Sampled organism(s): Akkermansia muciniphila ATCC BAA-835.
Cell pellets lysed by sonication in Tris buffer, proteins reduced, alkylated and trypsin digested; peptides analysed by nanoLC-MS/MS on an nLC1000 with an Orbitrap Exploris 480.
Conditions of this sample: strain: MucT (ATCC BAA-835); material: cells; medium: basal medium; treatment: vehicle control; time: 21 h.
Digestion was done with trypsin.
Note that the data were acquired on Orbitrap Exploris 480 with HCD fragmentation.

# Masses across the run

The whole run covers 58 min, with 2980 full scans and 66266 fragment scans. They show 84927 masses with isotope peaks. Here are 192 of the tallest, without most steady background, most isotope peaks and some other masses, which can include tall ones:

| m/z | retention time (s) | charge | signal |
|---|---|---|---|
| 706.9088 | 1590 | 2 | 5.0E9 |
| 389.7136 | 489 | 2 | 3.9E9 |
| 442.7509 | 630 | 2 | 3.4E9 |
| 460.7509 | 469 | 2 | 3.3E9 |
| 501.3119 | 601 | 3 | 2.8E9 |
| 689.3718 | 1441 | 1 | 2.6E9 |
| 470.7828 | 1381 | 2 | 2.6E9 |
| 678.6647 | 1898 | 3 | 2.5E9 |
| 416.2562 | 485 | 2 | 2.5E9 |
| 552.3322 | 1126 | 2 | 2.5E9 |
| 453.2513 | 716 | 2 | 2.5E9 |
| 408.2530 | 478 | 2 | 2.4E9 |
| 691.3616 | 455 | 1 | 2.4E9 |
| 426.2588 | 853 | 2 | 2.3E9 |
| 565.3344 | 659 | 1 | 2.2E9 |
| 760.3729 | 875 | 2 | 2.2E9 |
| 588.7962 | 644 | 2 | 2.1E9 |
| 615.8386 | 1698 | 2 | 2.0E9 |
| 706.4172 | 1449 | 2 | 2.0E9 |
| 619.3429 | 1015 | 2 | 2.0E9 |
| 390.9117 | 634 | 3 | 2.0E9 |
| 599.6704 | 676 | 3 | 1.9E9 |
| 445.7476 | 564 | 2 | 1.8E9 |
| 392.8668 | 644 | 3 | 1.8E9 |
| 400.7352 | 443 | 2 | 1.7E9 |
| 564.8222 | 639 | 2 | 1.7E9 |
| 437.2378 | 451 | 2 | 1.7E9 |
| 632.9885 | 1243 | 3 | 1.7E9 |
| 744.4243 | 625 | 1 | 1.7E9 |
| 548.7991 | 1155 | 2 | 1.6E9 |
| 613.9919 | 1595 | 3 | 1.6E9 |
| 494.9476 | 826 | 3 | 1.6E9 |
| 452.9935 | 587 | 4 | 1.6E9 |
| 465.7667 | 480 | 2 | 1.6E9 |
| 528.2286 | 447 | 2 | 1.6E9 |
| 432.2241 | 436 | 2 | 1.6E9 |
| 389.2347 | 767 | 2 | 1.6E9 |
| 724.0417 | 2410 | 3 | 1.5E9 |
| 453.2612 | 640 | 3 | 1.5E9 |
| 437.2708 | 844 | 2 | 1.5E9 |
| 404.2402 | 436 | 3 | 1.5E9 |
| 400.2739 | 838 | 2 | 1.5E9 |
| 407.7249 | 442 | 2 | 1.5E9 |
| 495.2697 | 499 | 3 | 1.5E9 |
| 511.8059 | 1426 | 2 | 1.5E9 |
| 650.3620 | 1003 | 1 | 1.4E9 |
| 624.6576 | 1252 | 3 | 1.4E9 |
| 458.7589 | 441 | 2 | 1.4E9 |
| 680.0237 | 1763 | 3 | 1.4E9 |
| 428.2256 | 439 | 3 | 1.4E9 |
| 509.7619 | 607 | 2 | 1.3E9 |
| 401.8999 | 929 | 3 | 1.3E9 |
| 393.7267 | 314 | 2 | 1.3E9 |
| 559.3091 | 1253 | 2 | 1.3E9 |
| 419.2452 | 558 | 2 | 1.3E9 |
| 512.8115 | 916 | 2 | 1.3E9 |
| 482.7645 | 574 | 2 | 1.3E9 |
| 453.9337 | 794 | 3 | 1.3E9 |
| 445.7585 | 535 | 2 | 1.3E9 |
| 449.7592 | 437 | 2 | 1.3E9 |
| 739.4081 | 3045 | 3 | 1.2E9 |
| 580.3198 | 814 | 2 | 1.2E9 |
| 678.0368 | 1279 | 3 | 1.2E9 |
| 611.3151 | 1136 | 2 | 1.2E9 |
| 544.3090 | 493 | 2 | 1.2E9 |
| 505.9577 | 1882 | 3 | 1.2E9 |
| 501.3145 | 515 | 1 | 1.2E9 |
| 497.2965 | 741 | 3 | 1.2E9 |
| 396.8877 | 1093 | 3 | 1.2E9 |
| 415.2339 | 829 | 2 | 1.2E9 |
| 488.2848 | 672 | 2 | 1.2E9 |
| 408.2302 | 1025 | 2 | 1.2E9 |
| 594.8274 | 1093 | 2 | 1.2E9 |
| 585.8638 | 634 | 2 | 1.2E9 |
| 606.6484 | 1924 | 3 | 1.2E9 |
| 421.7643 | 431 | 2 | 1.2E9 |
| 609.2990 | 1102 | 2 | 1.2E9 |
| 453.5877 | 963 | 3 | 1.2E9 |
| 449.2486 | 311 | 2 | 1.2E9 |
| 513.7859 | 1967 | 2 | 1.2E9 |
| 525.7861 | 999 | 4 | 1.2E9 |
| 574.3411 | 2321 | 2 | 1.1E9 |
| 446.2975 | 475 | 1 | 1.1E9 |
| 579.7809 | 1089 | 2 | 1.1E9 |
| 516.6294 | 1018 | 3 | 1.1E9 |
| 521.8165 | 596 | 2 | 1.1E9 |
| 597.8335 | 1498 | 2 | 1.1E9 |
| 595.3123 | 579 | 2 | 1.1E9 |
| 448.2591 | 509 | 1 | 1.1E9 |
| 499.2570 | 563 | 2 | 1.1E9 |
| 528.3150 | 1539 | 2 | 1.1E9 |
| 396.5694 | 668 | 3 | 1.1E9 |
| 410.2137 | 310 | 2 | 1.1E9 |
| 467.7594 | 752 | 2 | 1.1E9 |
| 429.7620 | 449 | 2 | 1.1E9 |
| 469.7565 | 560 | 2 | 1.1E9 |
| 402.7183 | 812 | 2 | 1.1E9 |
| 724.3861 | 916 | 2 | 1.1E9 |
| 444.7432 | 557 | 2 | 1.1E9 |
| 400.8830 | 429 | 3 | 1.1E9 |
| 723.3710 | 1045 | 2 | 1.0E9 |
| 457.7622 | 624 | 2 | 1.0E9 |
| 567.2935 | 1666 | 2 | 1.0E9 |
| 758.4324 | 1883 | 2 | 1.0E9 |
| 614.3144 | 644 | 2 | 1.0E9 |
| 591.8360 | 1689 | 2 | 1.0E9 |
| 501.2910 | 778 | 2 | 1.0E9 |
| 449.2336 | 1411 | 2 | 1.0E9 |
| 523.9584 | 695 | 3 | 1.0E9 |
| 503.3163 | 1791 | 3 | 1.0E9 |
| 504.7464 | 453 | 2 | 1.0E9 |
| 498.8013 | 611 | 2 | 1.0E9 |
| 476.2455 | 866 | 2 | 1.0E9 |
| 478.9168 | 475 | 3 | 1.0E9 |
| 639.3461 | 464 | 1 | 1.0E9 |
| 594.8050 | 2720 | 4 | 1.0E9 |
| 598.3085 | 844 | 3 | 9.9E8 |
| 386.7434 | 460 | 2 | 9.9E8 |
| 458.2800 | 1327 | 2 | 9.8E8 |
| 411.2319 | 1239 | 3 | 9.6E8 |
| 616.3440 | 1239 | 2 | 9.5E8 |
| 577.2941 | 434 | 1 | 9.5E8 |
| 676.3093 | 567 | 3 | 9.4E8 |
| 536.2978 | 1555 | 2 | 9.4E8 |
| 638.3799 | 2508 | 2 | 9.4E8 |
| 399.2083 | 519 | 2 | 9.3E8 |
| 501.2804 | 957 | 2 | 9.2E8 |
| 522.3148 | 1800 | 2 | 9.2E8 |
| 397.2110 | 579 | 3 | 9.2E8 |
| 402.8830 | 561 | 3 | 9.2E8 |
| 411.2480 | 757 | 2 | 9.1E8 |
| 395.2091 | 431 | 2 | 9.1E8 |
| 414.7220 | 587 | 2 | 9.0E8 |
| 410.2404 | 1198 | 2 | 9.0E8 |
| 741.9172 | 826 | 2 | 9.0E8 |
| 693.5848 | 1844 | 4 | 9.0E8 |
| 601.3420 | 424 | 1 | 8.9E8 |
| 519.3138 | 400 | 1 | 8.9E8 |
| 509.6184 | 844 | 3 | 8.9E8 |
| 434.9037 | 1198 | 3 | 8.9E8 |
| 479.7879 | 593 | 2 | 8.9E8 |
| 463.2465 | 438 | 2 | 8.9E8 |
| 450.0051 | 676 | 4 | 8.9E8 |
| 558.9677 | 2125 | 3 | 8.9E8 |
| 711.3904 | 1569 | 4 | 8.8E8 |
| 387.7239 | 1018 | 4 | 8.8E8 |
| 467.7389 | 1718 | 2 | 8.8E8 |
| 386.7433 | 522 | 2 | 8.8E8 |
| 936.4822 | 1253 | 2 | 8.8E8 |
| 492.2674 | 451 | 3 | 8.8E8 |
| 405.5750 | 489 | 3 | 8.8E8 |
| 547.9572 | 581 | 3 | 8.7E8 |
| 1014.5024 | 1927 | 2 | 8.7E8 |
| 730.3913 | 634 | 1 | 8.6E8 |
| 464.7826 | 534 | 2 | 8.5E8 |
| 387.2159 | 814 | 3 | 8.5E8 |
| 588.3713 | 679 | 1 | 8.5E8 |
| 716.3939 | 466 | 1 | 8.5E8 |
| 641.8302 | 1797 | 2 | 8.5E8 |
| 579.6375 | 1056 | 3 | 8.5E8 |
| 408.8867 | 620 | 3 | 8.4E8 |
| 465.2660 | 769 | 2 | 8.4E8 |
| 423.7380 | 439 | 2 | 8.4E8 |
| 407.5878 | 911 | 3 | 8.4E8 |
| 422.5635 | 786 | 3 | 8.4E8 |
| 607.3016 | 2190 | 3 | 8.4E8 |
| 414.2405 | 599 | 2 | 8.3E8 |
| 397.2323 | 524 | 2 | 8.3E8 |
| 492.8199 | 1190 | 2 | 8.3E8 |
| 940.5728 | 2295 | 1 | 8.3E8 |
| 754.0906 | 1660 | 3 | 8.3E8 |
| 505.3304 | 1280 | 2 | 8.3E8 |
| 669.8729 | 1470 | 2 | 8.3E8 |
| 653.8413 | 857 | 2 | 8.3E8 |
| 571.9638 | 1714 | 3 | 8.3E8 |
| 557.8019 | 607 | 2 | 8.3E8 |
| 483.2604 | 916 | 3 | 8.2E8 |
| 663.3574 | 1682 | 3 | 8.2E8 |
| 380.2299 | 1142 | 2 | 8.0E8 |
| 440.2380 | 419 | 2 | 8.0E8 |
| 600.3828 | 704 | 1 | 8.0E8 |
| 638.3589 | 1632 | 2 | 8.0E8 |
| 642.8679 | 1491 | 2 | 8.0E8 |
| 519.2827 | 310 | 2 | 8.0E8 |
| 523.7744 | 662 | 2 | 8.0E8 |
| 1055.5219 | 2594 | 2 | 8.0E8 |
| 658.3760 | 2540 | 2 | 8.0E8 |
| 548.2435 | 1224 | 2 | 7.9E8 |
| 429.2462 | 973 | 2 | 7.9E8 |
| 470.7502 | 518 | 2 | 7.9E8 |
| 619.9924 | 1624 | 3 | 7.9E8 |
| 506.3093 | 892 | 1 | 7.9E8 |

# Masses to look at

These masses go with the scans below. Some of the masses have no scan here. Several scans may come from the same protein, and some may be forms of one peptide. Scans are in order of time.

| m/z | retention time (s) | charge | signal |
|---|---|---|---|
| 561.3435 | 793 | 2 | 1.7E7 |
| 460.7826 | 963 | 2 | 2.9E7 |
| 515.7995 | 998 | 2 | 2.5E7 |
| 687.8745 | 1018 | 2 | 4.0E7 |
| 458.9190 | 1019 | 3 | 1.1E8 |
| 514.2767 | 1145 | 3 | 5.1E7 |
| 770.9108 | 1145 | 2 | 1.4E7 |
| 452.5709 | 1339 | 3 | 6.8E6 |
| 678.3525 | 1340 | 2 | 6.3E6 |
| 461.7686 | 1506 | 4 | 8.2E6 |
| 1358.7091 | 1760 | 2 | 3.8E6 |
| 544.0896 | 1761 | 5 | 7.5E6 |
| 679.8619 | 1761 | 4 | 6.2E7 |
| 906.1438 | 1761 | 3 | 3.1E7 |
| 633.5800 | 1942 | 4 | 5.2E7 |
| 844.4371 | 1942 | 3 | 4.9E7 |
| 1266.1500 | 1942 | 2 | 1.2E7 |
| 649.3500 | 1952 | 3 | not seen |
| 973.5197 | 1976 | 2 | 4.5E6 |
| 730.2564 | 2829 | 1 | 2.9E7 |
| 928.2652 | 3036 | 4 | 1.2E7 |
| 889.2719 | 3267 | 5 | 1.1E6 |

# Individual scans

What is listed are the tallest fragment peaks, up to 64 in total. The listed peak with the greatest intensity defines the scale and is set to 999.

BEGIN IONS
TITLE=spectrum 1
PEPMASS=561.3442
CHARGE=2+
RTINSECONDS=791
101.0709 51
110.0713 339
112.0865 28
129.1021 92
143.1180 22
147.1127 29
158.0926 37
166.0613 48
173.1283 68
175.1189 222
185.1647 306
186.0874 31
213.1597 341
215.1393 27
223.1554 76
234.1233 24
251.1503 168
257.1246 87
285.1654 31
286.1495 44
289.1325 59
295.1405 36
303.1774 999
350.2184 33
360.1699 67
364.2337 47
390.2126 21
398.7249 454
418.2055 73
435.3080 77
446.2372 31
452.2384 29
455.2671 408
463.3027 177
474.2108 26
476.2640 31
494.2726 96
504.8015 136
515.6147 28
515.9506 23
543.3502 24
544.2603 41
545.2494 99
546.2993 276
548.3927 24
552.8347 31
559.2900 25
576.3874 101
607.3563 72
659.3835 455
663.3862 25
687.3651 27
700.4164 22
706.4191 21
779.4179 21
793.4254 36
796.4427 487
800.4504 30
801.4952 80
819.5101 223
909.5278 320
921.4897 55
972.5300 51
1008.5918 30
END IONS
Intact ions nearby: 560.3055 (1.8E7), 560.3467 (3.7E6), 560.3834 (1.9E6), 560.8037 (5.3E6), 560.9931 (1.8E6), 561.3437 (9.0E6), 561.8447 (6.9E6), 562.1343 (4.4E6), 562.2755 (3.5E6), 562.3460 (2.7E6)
Possible identities:
1) IVIHLKDQR 99%
Identified fragments:
mz,ion
101.0709,Imm-Q
110.0713,Imm-H
112.0865,Imm-R-NH3
158.0926,y(1)-NH3
175.1189,y(1)
185.1647,a(2)
213.1597,b(2)
223.1554,internal IH-CO
251.1503,internal IH
285.1654,y(2)-H2O
286.1495,y(2)-NH3
303.1774,y(2)
350.2184,internal VIH
364.2337,internal IHL
390.2126,y(6)-NH3++
398.7249,y(6)++
418.2055,y(3)
435.3080,a(4)
455.2671,y(7)++
463.3027,b(4)
494.2726,internal HLKD
504.8015,y(8)++
546.2993,y(4)
548.3927,a(5)
552.8347,prec-NH3++
576.3874,b(5)
659.3835,y(5)
779.4179,y(6)-NH3
796.4427,y(6)
801.4952,b(7)-H2O
819.5101,b(7)
909.5278,y(7)
1008.5918,y(8)

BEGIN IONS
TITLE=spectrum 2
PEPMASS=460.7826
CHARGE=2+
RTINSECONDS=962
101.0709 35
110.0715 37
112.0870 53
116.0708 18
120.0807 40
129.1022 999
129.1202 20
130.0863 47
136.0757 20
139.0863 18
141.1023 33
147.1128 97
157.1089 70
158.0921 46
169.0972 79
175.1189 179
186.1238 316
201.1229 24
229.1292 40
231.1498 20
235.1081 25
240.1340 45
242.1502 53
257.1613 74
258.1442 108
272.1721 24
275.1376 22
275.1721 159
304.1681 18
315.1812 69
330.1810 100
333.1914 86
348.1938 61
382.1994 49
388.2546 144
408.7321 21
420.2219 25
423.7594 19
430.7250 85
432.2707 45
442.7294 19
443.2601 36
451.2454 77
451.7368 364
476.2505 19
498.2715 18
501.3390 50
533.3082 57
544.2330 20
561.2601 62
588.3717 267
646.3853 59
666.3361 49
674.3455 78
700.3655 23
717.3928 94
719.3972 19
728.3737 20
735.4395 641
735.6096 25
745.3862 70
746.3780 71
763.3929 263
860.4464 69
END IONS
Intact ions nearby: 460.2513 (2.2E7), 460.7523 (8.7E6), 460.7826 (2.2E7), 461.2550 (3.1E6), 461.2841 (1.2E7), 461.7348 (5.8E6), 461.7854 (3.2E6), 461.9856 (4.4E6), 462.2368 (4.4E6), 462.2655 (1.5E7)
Possible identities:
1) GKFSIIQK 99%
Identified fragments:
mz,ion
101.0709,Imm-Q
120.0807,Imm-F
129.1022,y(1)-H2O
130.0863,y(1)-NH3
147.1128,y(1)
169.0972,b(2)-NH3
186.1238,b(2)
257.1613,y(2)-H2O
258.1442,y(2)-NH3
275.1721,y(2)
315.1812,b(3)-H2O
330.1810,internal FSI-H2O
333.1914,b(3)
348.1938,internal FSI
388.2546,y(3)
420.2219,b(4)
423.7594,y(7)-NH3++
432.2707,y(7)++
501.3390,y(4)
533.3082,b(5)
588.3717,y(5)
646.3853,b(6)
735.4395,y(6)
Probable co-eluting peptide: RPGCFLAR/2 at m/z 460.25, with y(1) 175.1189, b(5) 561.2601, y(6) 666.3361, b(6) 674.3455, b(7) 745.3862, y(7) 763.3929

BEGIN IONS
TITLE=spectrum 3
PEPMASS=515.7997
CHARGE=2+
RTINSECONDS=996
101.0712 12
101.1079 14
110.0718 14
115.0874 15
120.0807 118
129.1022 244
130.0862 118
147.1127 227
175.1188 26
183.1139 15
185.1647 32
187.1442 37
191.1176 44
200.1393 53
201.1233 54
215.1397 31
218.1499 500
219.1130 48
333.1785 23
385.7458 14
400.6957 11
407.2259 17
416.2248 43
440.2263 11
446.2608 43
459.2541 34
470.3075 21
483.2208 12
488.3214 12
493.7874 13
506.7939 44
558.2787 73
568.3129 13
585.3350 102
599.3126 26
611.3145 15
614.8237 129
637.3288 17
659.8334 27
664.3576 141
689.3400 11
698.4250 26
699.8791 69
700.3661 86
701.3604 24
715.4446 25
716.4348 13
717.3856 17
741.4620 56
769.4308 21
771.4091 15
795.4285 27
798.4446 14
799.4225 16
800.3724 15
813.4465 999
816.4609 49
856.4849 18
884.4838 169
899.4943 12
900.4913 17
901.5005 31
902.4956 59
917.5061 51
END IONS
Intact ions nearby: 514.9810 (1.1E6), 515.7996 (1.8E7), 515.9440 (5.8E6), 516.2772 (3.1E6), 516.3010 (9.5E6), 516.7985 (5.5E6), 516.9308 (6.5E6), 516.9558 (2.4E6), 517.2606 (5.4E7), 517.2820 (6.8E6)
Possible identities:
1) LTVRDLDAK 99%
Identified fragments:
mz,ion
101.1079,Imm-K
129.1022,y(1)-H2O
130.0862,y(1)-NH3
147.1127,y(1)
187.1442,a(2)
200.1393,y(2)-H2O
201.1233,y(2)-NH3
215.1397,b(2)
218.1499,y(2)
333.1785,y(3)
407.2259,b(7)++
446.2608,y(4)
459.2541,y(8)++
470.3075,b(4)
506.7939,prec-H2O++
568.3129,b(5)-NH3
585.3350,b(5)
698.4250,b(6)
700.3661,y(6)-NH3
717.3856,y(6)
795.4285,b(7)-H2O
798.4446,y(7)-H2O
799.4225,y(7)-NH3
813.4465,b(7)
816.4609,y(7)
856.4849,a(8)
884.4838,b(8)
899.4943,y(8)-H2O
900.4913,y(8)-NH3
917.5061,y(8)

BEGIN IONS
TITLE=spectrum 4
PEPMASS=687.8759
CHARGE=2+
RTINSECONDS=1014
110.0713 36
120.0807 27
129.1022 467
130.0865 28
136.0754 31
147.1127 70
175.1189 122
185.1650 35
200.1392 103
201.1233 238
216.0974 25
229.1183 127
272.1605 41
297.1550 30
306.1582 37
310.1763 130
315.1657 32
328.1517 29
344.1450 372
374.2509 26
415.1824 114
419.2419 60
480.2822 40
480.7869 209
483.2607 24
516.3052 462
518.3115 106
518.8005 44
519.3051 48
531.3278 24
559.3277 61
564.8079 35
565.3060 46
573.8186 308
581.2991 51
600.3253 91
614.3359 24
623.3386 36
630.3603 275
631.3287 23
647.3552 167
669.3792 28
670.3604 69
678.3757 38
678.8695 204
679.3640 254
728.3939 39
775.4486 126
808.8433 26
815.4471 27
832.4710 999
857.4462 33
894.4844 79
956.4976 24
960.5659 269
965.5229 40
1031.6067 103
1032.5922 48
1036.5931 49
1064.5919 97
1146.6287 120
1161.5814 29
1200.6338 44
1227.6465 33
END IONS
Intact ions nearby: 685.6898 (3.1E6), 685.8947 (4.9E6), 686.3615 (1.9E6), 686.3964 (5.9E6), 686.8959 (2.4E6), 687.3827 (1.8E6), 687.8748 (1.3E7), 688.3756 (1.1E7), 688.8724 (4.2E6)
Possible identities:
1) DLDAKGKEVLMR 99%
Identified fragments:
mz,ion
175.1189,y(1)
200.1392,internal AK
201.1233,a(2)
229.1183,b(2)
306.1582,y(2)
315.1657,internal DAK
344.1450,b(3)
415.1824,b(4)
419.2419,y(3)
480.7869,y(8)++
516.3052,y(9)++
518.3115,y(4)
564.8079,y(10)-H2O++
565.3060,y(10)-NH3++
573.8186,y(10)++
630.3603,y(11)++
647.3552,y(5)
678.8695,prec-H2O++
679.3640,prec-NH3++
728.3939,b(7)
775.4486,y(6)
815.4471,y(7)-NH3
832.4710,y(7)
956.4976,b(9)
960.5659,y(8)
1031.6067,y(9)
1146.6287,y(10)
1200.6338,b(11)

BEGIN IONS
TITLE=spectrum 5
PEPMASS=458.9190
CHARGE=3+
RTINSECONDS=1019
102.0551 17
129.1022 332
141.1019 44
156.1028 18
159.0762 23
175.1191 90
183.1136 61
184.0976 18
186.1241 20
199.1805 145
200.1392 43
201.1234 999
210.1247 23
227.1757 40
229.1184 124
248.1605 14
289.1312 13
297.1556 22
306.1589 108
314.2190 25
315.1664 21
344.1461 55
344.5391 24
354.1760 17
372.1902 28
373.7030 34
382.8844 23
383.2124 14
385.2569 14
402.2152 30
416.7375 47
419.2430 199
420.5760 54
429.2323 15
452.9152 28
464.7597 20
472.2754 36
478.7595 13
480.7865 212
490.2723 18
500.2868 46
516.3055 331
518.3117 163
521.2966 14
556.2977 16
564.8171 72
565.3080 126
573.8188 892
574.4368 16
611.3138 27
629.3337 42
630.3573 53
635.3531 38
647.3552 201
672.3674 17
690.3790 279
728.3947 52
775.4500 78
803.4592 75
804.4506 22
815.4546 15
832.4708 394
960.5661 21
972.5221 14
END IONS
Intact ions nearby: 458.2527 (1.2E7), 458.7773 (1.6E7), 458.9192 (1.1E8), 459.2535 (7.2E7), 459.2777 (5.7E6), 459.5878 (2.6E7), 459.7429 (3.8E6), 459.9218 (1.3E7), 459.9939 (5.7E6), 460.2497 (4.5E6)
Same neutral mass as scan 4, at another charge and at about the same time. Recurring here: scan 4's y(5), y(6), y(7), y(8), y(8)++, y(9)++, y(10)++ and y(11)++.
Possible identities:
1) DLDAKGKEVLMR 99%
Identified fragments:
mz,ion
102.0551,Imm-E
175.1191,y(1)
186.1241,internal KG
200.1392,internal AK
201.1234,a(2)
210.1247,y(3)++
229.1184,b(2)
289.1312,y(2)-NH3
306.1589,y(2)
314.2190,internal KGK
315.1664,internal DAK
344.1461,b(3)
344.5391,y(9)+++
372.1902,internal DAKG
382.8844,y(10)+++
385.2569,internal AKGK
402.2152,y(3)-NH3
416.7375,y(7)++
419.2430,y(3)
420.5760,y(11)+++
452.9152,prec-H2O+++
472.2754,y(8)-NH3++
478.7595,b(9)++
480.7865,y(8)++
516.3055,y(9)++
518.3117,y(4)
564.8171,y(10)-H2O++
565.3080,y(10)-NH3++
573.8188,y(10)++
630.3573,y(11)++
647.3552,y(5)
728.3947,b(7)
775.4500,y(6)
832.4708,y(7)
960.5661,y(8)

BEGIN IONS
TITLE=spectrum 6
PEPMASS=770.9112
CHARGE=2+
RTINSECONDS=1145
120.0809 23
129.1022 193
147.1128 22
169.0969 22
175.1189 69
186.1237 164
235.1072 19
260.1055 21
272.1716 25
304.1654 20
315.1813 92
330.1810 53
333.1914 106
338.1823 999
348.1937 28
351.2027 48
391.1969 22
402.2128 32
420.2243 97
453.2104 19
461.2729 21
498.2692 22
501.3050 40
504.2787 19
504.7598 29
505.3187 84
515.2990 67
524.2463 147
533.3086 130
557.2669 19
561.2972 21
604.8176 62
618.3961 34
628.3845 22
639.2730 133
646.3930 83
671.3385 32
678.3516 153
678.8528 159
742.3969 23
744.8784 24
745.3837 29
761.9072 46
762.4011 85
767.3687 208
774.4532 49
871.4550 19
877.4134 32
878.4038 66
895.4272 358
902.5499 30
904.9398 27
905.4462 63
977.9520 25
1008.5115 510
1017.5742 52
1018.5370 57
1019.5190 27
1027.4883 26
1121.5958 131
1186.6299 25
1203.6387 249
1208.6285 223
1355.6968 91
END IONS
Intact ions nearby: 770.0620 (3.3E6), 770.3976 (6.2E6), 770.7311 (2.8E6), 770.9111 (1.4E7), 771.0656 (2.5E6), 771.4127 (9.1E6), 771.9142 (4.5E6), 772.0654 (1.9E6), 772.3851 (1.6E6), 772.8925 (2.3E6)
Against scan 2, this peptide measures about 620.26 Da heavier. Shared peaks include scan 2's b(2), b(3), b(4), b(5) and b(6). Shifted by that mass: scan 2's y(1) to 767.3687 (y(6) here), y(2) to 895.4272 (y(7) here), y(3) to 1008.5115 (y(8) here), y(4) to 1121.5958 (y(9) here), y(5) to 1208.6285 (y(10) here).
Possible identities:
1) GKFSIIQKDADYR 99%
Identified fragments:
mz,ion
120.0809,Imm-F
169.0969,b(2)-NH3
175.1189,y(1)
186.1237,b(2)
235.1072,internal FS
315.1813,b(3)-H2O
330.1810,internal FSI-H2O
333.1914,b(3)
338.1823,y(2)
348.1937,internal FSI
402.2128,b(4)-H2O
420.2243,b(4)
453.2104,y(3)
461.2729,internal FSII
504.7598,y(8)++
515.2990,b(5)-H2O
524.2463,y(4)
533.3086,b(5)
561.2972,y(9)++
604.8176,y(10)++
618.3961,a(6)
628.3845,b(6)-H2O
639.2730,y(5)
646.3930,b(6)
678.3516,y(11)++
678.8528,y(11)++ 13C
742.3969,y(12)++
761.9072,prec-H2O++
762.4011,prec-NH3++
767.3687,y(6)
774.4532,b(7)
877.4134,y(7)-H2O
878.4038,y(7)-NH3
895.4272,y(7)
902.5499,b(8)
1008.5115,y(8)
1017.5742,b(9)
1121.5958,y(9)
1203.6387,b(11)
1208.6285,y(10)
1355.6968,y(11)

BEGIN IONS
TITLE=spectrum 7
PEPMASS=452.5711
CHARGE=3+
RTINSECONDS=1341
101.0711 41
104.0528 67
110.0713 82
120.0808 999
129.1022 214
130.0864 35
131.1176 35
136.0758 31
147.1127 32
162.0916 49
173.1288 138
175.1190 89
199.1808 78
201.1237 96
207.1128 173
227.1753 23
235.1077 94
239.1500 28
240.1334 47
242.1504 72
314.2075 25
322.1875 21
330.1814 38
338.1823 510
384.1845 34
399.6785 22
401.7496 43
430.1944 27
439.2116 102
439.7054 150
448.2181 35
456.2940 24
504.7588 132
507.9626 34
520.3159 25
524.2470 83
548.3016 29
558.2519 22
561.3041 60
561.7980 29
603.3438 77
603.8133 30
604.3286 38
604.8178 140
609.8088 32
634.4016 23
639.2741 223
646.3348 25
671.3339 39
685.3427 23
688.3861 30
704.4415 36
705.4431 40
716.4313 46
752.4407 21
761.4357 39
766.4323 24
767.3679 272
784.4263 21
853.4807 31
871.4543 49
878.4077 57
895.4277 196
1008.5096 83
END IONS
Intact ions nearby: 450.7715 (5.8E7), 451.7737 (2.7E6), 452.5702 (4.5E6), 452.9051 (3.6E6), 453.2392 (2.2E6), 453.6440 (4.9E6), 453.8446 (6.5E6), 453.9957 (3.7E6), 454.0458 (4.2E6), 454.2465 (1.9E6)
Against scan 6, this peptide measures about 185.12 Da lighter. Recurring here: scan 6's y(4), y(5), y(6), y(7), y(8), y(8)++, y(9)++ and y(10)++. Shifted by that mass: that scan's b(4) to 235.1077 (b(2) here).
Possible identities:
1) FSIIQKDADYR 99%
Identified fragments:
mz,ion
101.0711,Imm-Q
120.0808,Imm-F
136.0758,Imm-Y
173.1288,internal SI-CO
175.1190,y(1)
199.1808,internal II-CO
201.1237,internal SI
207.1128,a(2)
227.1753,internal II
235.1077,b(2)
242.1504,internal IQ
314.2075,internal SII
330.1814,b(3)-H2O
338.1823,y(2)
384.1845,y(6)++
430.1944,internal KDAD
439.2116,y(7)-H2O++
439.7054,y(7)-NH3++
448.2181,y(7)++
504.7588,y(8)++
524.2470,y(4)
561.3041,y(9)++
604.8178,y(10)++
639.2741,y(5)
767.3679,y(6)
878.4077,y(7)-NH3
895.4277,y(7)
1008.5096,y(8)

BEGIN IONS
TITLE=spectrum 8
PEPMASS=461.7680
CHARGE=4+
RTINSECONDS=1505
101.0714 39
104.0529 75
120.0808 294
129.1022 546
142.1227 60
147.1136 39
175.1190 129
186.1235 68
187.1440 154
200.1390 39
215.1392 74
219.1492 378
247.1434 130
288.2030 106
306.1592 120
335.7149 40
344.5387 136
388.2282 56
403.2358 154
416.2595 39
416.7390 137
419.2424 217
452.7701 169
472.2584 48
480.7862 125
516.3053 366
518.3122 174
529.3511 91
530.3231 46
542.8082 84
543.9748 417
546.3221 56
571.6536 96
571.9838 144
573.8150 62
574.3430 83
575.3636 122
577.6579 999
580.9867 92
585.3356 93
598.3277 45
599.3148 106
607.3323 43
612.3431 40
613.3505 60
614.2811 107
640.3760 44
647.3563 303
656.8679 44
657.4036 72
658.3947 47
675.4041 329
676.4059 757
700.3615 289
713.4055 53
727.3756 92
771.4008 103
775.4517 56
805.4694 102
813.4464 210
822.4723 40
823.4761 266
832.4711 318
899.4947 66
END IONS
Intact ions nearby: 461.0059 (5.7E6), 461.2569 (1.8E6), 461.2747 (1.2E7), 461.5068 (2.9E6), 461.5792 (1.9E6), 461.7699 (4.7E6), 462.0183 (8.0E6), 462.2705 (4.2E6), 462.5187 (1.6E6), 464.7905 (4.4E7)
Compared with scan 4, the neutral mass is about 469.31 Da heavier. Shared peaks include scan 4's y(3), y(4), y(5), y(6), y(7), y(8)++, y(9)++ and y(10)++. Moved by the same mass: scan 4's b(3) to 813.4464 (b(7) here).
Possible identities:
1) LTVRDLDAKGKEVLMR 99%
Identified fragments:
mz,ion
104.0529,Imm-M
175.1190,y(1)
186.1235,internal KG
187.1440,a(2)
200.1390,internal AK
215.1392,b(2)
306.1592,y(2)
344.5387,y(9)+++
388.2282,y(6)++
416.7390,y(7)++
419.2424,y(3)
480.7862,y(8)++
516.3053,y(9)++
518.3122,y(4)
543.9748,y(14)+++
573.8150,y(10)++
577.6579,y(15)+++
585.3356,b(5)
647.3563,y(5)
713.4055,b(13)++
775.4517,y(6)
813.4464,b(7)
832.4711,y(7)

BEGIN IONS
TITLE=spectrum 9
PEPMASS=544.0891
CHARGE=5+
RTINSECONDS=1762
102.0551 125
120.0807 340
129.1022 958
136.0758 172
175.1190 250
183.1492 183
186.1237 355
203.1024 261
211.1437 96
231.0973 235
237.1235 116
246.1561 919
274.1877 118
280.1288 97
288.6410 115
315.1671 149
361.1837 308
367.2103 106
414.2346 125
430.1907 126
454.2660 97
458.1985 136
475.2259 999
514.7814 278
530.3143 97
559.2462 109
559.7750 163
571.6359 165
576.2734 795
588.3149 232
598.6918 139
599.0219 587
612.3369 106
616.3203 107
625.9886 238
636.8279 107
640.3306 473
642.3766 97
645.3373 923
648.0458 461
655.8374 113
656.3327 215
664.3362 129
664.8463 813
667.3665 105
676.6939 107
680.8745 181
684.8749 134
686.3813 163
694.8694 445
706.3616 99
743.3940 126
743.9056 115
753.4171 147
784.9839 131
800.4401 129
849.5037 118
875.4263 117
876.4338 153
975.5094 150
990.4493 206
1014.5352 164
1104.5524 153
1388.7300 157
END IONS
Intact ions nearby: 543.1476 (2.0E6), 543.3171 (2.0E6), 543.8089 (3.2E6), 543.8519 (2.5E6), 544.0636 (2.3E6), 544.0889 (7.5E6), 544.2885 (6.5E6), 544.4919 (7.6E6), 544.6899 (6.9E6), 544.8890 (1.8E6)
Possible identities:
1) GKEVLMRVDFNVPLKDGEITNDAR 99%
Identified fragments:
mz,ion
102.0551,Imm-E
120.0807,Imm-F
175.1190,y(1)
183.1492,internal PL-CO
186.1237,b(2)
211.1437,internal PL
246.1561,y(2)
280.1288,y(5)-NH3++
288.6410,y(5)++
315.1671,b(3)
361.1837,y(3)
414.2346,b(4)
430.1907,internal KDGE
454.2660,internal PLKD
458.1985,y(4)-NH3
475.2259,y(4)
514.7814,b(9)++
559.2462,y(5)-NH3
559.7750,y(10)++
576.2734,y(5)
588.3149,b(10)++
616.3203,y(11)++
636.8279,b(11)-NH3++
640.3306,internal PLKDGE
645.3373,b(11)++
655.8374,y(12)-H2O++
656.3327,y(12)-NH3++
664.8463,y(12)++
676.6939,b(18)+++
694.8694,b(12)++
743.3940,b(13)++
875.4263,y(8)
990.4493,y(9)
1014.5352,b(18)++
1388.7300,b(12)

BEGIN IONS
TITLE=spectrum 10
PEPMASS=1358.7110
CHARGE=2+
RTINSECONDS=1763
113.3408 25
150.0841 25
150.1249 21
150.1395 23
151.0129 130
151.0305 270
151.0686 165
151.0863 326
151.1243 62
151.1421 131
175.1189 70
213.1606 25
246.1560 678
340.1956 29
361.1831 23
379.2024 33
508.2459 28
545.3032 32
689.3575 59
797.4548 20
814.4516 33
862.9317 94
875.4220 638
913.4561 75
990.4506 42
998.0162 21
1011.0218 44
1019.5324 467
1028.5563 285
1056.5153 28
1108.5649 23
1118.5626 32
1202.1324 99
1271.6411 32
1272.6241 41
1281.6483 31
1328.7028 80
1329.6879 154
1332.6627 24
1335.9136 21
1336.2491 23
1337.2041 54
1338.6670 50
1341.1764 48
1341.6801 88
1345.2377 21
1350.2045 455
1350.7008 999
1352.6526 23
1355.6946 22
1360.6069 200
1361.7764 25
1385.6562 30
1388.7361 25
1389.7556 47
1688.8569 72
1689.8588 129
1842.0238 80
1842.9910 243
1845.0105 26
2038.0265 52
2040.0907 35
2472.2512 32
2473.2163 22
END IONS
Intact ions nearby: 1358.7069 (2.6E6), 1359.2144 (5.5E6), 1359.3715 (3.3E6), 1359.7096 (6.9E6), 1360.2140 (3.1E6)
The same neutral mass as scan 9, at another charge and at about the same time. Shared peaks include scan 9's b(12), y(1), y(2), y(3), y(8) and y(9).
Possible identities:
1) GKEVLMRVDFNVPLKDGEITNDAR 90%
Identified fragments:
mz,ion
175.1189,y(1)
246.1560,y(2)
361.1831,y(3)
689.3575,y(6)
875.4220,y(8)
990.4506,y(9)
1028.5563,b(9)
1271.6411,b(23)++
1350.2045,prec-NH3++
1350.7008,prec-NH3++ 13C
1388.7361,b(12)
1688.8569,y(15)
1689.8588,y(15) 13C

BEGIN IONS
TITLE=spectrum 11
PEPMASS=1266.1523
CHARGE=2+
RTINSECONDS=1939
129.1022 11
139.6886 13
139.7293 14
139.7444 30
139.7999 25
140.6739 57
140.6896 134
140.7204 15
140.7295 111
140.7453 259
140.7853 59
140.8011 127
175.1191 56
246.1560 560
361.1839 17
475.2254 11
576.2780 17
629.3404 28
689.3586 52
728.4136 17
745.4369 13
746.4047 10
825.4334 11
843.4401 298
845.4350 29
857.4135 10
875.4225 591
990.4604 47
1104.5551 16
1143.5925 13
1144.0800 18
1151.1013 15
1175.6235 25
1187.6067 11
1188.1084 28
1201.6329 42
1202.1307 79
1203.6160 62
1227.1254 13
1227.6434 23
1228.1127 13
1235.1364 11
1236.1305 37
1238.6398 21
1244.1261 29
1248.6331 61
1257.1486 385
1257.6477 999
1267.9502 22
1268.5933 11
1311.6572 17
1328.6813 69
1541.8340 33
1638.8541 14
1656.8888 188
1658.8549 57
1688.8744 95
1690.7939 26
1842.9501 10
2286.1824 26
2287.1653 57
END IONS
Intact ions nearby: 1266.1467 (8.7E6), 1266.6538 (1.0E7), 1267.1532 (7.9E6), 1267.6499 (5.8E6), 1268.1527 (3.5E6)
Compared with scan 10, the neutral mass is about 185.12 Da lighter. Shared peaks include that scan's y(1), y(2), y(3), y(6), y(8), y(9) and y(15). Moved by the same mass: that scan's b(9) to 843.4401 (b(7) here), b(12) to 1203.6160 (b(10) here).
Possible identities:
1) EVLMRVDFNVPLKDGEITNDAR 99%
Identified fragments:
mz,ion
175.1191,y(1)
246.1560,y(2)
361.1839,y(3)
475.2254,y(4)
576.2780,y(5)
629.3404,b(5)
689.3586,y(6)
728.4136,b(6)
825.4334,b(7)-H2O
843.4401,b(7)
857.4135,y(8)-H2O
875.4225,y(8)
990.4604,y(9)
1104.5551,b(9)
1143.5925,b(20)++
1175.6235,a(10)
1201.6329,y(21)++
1202.1307,y(21)++ 13C
1203.6160,b(10)
1257.1486,prec-H2O++
1257.6477,prec-NH3++
1311.6572,y(12)-NH3
1328.6813,y(12)
1541.8340,b(13)
1638.8541,b(14)-H2O
1656.8888,b(14)
1688.8744,y(15)
1842.9501,b(16)
2286.1824,b(20)

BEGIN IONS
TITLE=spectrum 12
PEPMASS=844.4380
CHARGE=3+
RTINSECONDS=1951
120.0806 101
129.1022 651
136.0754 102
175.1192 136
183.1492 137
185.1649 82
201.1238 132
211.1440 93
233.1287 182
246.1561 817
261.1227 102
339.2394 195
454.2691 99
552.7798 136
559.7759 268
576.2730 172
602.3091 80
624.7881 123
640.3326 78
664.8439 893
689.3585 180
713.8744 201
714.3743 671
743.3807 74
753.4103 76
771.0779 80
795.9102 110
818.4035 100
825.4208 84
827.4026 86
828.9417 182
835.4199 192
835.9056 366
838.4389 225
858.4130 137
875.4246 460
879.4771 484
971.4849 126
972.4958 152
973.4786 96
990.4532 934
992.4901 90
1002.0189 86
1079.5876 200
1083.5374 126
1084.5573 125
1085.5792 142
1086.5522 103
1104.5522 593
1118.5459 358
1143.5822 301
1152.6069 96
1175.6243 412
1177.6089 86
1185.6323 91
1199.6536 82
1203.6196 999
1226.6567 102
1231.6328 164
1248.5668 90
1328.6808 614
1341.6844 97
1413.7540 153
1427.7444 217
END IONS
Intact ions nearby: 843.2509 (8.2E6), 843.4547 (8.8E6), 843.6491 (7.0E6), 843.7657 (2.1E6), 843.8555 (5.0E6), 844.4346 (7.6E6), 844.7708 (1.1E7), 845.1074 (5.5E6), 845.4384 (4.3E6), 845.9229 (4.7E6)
The same neutral mass as scan 11, at another charge and at about the same time. Recurring here: scan 11's b(20)++, y(1), y(2), y(5), y(6), y(8), y(9) and y(12).
Possible identities:
1) EVLMRVDFNVPLKDGEITNDAR 99%
Identified fragments:
mz,ion
120.0806,Imm-F
175.1192,y(1)
183.1492,internal PL-CO
201.1238,a(2)
211.1440,internal PL
246.1561,y(2)
339.2394,internal PLK
454.2691,internal PLKD
552.7798,b(9)++
559.7759,y(10)++
576.2730,y(5)
602.3091,b(10)++
640.3326,internal PLKDGE
664.8439,y(12)++
689.3585,y(6)
714.3743,y(13)++
818.4035,y(7)
825.4208,b(7)-H2O
828.9417,b(14)++
838.4389,prec-H2O+++
875.4246,y(8)
972.4958,b(8)-H2O
973.4786,b(8)-NH3
990.4532,y(9)
1086.5522,b(9)-H2O
1104.5522,b(9)
1118.5459,y(10)
1143.5822,b(20)++
1175.6243,a(10)
1203.6196,b(10)
1231.6328,y(11)
1328.6808,y(12)
1413.7540,b(12)
1427.7444,y(13)
Probable co-eluting peptide: YGQDFSIPTFAGMKK/2 at m/z 845.42, with y(8) 879.4771, y(10) 1079.5876, y(11) 1226.6567, y(12) 1341.6844

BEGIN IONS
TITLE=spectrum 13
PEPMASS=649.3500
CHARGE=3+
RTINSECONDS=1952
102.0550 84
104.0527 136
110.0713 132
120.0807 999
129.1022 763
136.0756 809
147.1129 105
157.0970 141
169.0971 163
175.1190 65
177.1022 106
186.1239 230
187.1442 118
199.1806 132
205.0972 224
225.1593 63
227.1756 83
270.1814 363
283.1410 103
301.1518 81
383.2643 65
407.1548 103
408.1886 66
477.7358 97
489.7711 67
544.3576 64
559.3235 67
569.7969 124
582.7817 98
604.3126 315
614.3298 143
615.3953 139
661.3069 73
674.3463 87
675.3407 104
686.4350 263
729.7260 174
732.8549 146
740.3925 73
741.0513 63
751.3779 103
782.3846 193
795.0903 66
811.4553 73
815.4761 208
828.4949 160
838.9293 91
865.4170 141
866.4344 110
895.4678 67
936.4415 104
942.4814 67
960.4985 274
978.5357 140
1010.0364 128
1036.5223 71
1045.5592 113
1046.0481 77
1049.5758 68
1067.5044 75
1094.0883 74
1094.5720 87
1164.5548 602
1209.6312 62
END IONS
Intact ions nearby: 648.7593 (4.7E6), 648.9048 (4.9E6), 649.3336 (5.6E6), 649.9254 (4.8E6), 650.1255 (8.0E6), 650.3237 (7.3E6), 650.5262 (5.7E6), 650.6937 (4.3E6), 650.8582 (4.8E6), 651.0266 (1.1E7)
Possible identities:
1) GVLLVDGKPAMNFPVCTGK 99%
Identified fragments:
mz,ion
104.0527,Imm-M
120.0807,Imm-F
129.1022,a(2)
147.1129,y(1)
157.0970,b(2)
169.0971,internal PA
186.1239,y(2)-H2O
199.1806,internal LL-CO
227.1756,internal LL
270.1814,b(3)
301.1518,internal DGK
383.2643,b(4)
408.1886,y(4)
582.7817,y(11)++
604.3126,y(6)
675.3407,y(13)++
732.8549,y(14)++
751.3779,y(7)
782.3846,y(15)++
838.9293,y(16)++
865.4170,y(8)
895.4678,y(17)++
1067.5044,y(10)
1164.5548,y(11)

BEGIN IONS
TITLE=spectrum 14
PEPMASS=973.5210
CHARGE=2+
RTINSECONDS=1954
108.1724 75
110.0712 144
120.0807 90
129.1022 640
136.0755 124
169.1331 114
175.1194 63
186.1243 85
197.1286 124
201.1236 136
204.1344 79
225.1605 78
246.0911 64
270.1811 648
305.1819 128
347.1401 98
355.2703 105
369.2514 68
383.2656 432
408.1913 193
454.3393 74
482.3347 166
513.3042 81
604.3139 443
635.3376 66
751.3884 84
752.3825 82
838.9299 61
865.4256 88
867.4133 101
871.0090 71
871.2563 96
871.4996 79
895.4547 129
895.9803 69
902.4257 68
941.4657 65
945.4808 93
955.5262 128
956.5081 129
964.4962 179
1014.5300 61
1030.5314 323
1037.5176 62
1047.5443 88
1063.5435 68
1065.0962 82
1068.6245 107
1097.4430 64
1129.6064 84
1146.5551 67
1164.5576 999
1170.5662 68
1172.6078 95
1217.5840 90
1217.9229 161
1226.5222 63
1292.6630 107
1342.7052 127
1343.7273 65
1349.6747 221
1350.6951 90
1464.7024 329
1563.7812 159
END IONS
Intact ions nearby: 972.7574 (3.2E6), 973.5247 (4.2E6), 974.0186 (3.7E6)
Same neutral mass as scan 13, in a different charge state and at about the same time. The peaks in common include that scan's b(3), b(4), y(4), y(6), y(7), y(8), y(11) and y(16)++.
Possible identities:
1) GVLLVDGKPAMNFPVCTGK 99%
Identified fragments:
mz,ion
120.0807,Imm-F
129.1022,a(2)
169.1331,internal PV-CO
186.1243,y(2)-H2O
197.1286,internal PV
204.1344,y(2)
246.0911,internal MN
270.1811,b(3)
305.1819,y(3)
355.2703,a(4)
383.2656,b(4)
408.1913,y(4)
454.3393,a(5)
482.3347,b(5)
604.3139,y(6)
751.3884,y(7)
838.9299,y(16)++
865.4256,y(8)
1146.5551,y(11)-H2O
1164.5576,y(11)
1292.6630,y(12)
1349.6747,y(13)
1464.7024,y(14)
1563.7812,y(15)

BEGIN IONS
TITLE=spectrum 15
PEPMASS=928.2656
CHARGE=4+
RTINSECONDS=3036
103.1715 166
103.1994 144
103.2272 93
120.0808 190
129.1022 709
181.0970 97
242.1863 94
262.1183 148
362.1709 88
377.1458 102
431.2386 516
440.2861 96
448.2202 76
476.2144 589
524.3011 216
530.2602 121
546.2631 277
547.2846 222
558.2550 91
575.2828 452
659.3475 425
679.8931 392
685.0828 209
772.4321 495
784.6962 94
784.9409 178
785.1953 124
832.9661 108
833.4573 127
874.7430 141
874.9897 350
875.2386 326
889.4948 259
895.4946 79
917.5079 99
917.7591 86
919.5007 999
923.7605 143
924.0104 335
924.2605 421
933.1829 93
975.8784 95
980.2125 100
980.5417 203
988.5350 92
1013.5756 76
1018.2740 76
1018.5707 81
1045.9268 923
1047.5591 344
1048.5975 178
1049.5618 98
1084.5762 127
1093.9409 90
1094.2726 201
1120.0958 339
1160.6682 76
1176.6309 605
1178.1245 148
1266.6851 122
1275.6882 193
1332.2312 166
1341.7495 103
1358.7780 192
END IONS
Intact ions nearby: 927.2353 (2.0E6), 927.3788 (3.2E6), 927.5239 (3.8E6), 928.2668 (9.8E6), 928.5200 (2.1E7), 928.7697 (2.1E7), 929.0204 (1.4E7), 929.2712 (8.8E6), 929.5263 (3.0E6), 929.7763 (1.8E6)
Possible identities:
1) VDFNVPLKDGEITNDARIVAALPTIKFLLDQGAR 99%
Identified fragments:
mz,ion
120.0808,Imm-F
242.1863,internal LK
262.1183,internal FN
362.1709,b(3)
377.1458,internal DFN
431.2386,y(4)
440.2861,internal PTIK
448.2202,a(4)
476.2144,b(4)
524.3011,y(9)++
546.2631,y(5)
547.2846,a(5)
558.2550,b(5)-NH3
575.2828,b(5)
659.3475,y(6)
679.8931,y(12)++
685.0828,y(19)+++
772.4321,y(7)
874.7430,y(32)++++
874.9897,y(32)++++ 13C
875.2386,y(32)++++ 13C2
895.4946,b(8)-H2O
919.5007,y(8)
923.7605,prec-H2O++++
924.0104,prec-NH3++++
924.2605,prec-NH3++++ 13C
933.1829,y(26)+++
975.8784,y(27)+++
980.2125,b(27)+++
980.5417,b(27)+++ 13C
1013.5756,y(28)+++
1045.9268,y(29)+++
1084.5762,b(20)++
1093.9409,b(30)+++
1094.2726,b(30)+++ 13C
1120.0958,b(21)++
1160.6682,y(10)
1176.6309,b(22)++
1266.6851,b(24)-H2O++
1275.6882,b(24)++
1332.2312,b(25)++
1341.7495,y(25)++
1358.7780,y(12)

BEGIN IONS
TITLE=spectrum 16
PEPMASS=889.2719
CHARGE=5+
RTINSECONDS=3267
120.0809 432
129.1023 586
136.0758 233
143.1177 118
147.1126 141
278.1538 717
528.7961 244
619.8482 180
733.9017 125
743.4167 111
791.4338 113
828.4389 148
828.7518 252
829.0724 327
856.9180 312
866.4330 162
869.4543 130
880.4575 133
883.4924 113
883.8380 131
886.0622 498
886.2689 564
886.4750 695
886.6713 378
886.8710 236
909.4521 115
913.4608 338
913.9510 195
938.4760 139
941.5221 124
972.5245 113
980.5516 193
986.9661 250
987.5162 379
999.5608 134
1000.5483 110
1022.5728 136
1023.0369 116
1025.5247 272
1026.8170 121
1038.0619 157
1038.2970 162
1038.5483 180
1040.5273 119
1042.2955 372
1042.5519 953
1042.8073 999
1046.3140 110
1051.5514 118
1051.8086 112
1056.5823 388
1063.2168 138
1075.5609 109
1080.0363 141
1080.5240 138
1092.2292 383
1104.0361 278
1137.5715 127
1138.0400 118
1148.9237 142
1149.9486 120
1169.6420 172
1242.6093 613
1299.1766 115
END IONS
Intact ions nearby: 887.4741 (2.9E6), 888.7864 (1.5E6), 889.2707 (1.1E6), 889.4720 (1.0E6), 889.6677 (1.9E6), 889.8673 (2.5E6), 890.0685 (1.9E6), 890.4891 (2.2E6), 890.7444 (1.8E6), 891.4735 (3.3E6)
Possible identities: no reliable match

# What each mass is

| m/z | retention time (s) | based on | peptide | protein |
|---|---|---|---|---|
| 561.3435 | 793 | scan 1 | IVIHLKDQR | ErfK/YbiS/YcfS/YnhG family protein (B2UNY3) |
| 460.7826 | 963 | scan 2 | GKFSIIQK | ErfK/YbiS/YcfS/YnhG family protein (B2UNY3) |
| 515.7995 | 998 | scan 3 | LTVRDLDAK | pgk |
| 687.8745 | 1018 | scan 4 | DLDAKGKEVLMR | pgk |
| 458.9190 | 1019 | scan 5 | DLDAKGKEVLMR | pgk |
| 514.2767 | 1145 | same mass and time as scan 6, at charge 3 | GKFSIIQKDADYR | ErfK/YbiS/YcfS/YnhG family protein (B2UNY3) |
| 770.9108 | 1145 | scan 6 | GKFSIIQKDADYR | ErfK/YbiS/YcfS/YnhG family protein (B2UNY3) |
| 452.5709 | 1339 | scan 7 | FSIIQKDADYR | ErfK/YbiS/YcfS/YnhG family protein (B2UNY3) |
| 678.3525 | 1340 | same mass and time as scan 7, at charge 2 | FSIIQKDADYR | ErfK/YbiS/YcfS/YnhG family protein (B2UNY3) |
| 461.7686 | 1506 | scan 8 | LTVRDLDAKGKEVLMR | pgk |
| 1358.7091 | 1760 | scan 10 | GKEVLMRVDFNVPLKDGEITNDAR | pgk |
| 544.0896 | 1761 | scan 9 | GKEVLMRVDFNVPLKDGEITNDAR | pgk |
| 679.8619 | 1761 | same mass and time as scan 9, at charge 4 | GKEVLMRVDFNVPLKDGEITNDAR | pgk |
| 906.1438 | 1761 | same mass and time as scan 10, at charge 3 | GKEVLMRVDFNVPLKDGEITNDAR | pgk |
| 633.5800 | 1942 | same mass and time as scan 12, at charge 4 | EVLMRVDFNVPLKDGEITNDAR | pgk |
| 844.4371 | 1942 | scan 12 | EVLMRVDFNVPLKDGEITNDAR | pgk |
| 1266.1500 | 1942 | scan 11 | EVLMRVDFNVPLKDGEITNDAR | pgk |
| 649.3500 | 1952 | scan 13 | GVLLVDGKPAMNFPVCTGK | ErfK/YbiS/YcfS/YnhG family protein (B2UNY3) |
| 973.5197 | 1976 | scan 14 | GVLLVDGKPAMNFPVCTGK | ErfK/YbiS/YcfS/YnhG family protein (B2UNY3) |
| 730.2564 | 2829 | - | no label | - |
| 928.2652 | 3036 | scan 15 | VDFNVPLKDGEITNDARIVAALPTIKFLLDQGAR | pgk |
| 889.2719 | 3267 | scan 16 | no label | - |

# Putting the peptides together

- Scans 1, 2, 6, 7, 13 and 14: 5 peptides of ErfK/YbiS/YcfS/YnhG family protein (Amuc_0515, B2UNY3). These scans cover residues 75-102 and 110-122 of its 209 residues.
- Scans 3, 4, 5, 8, 9, 10, 11, 12 and 15: 6 peptides of Phosphoglycerate kinase (pgk, B2UKW8). These scans cover residues 4-53 of its 403 residues.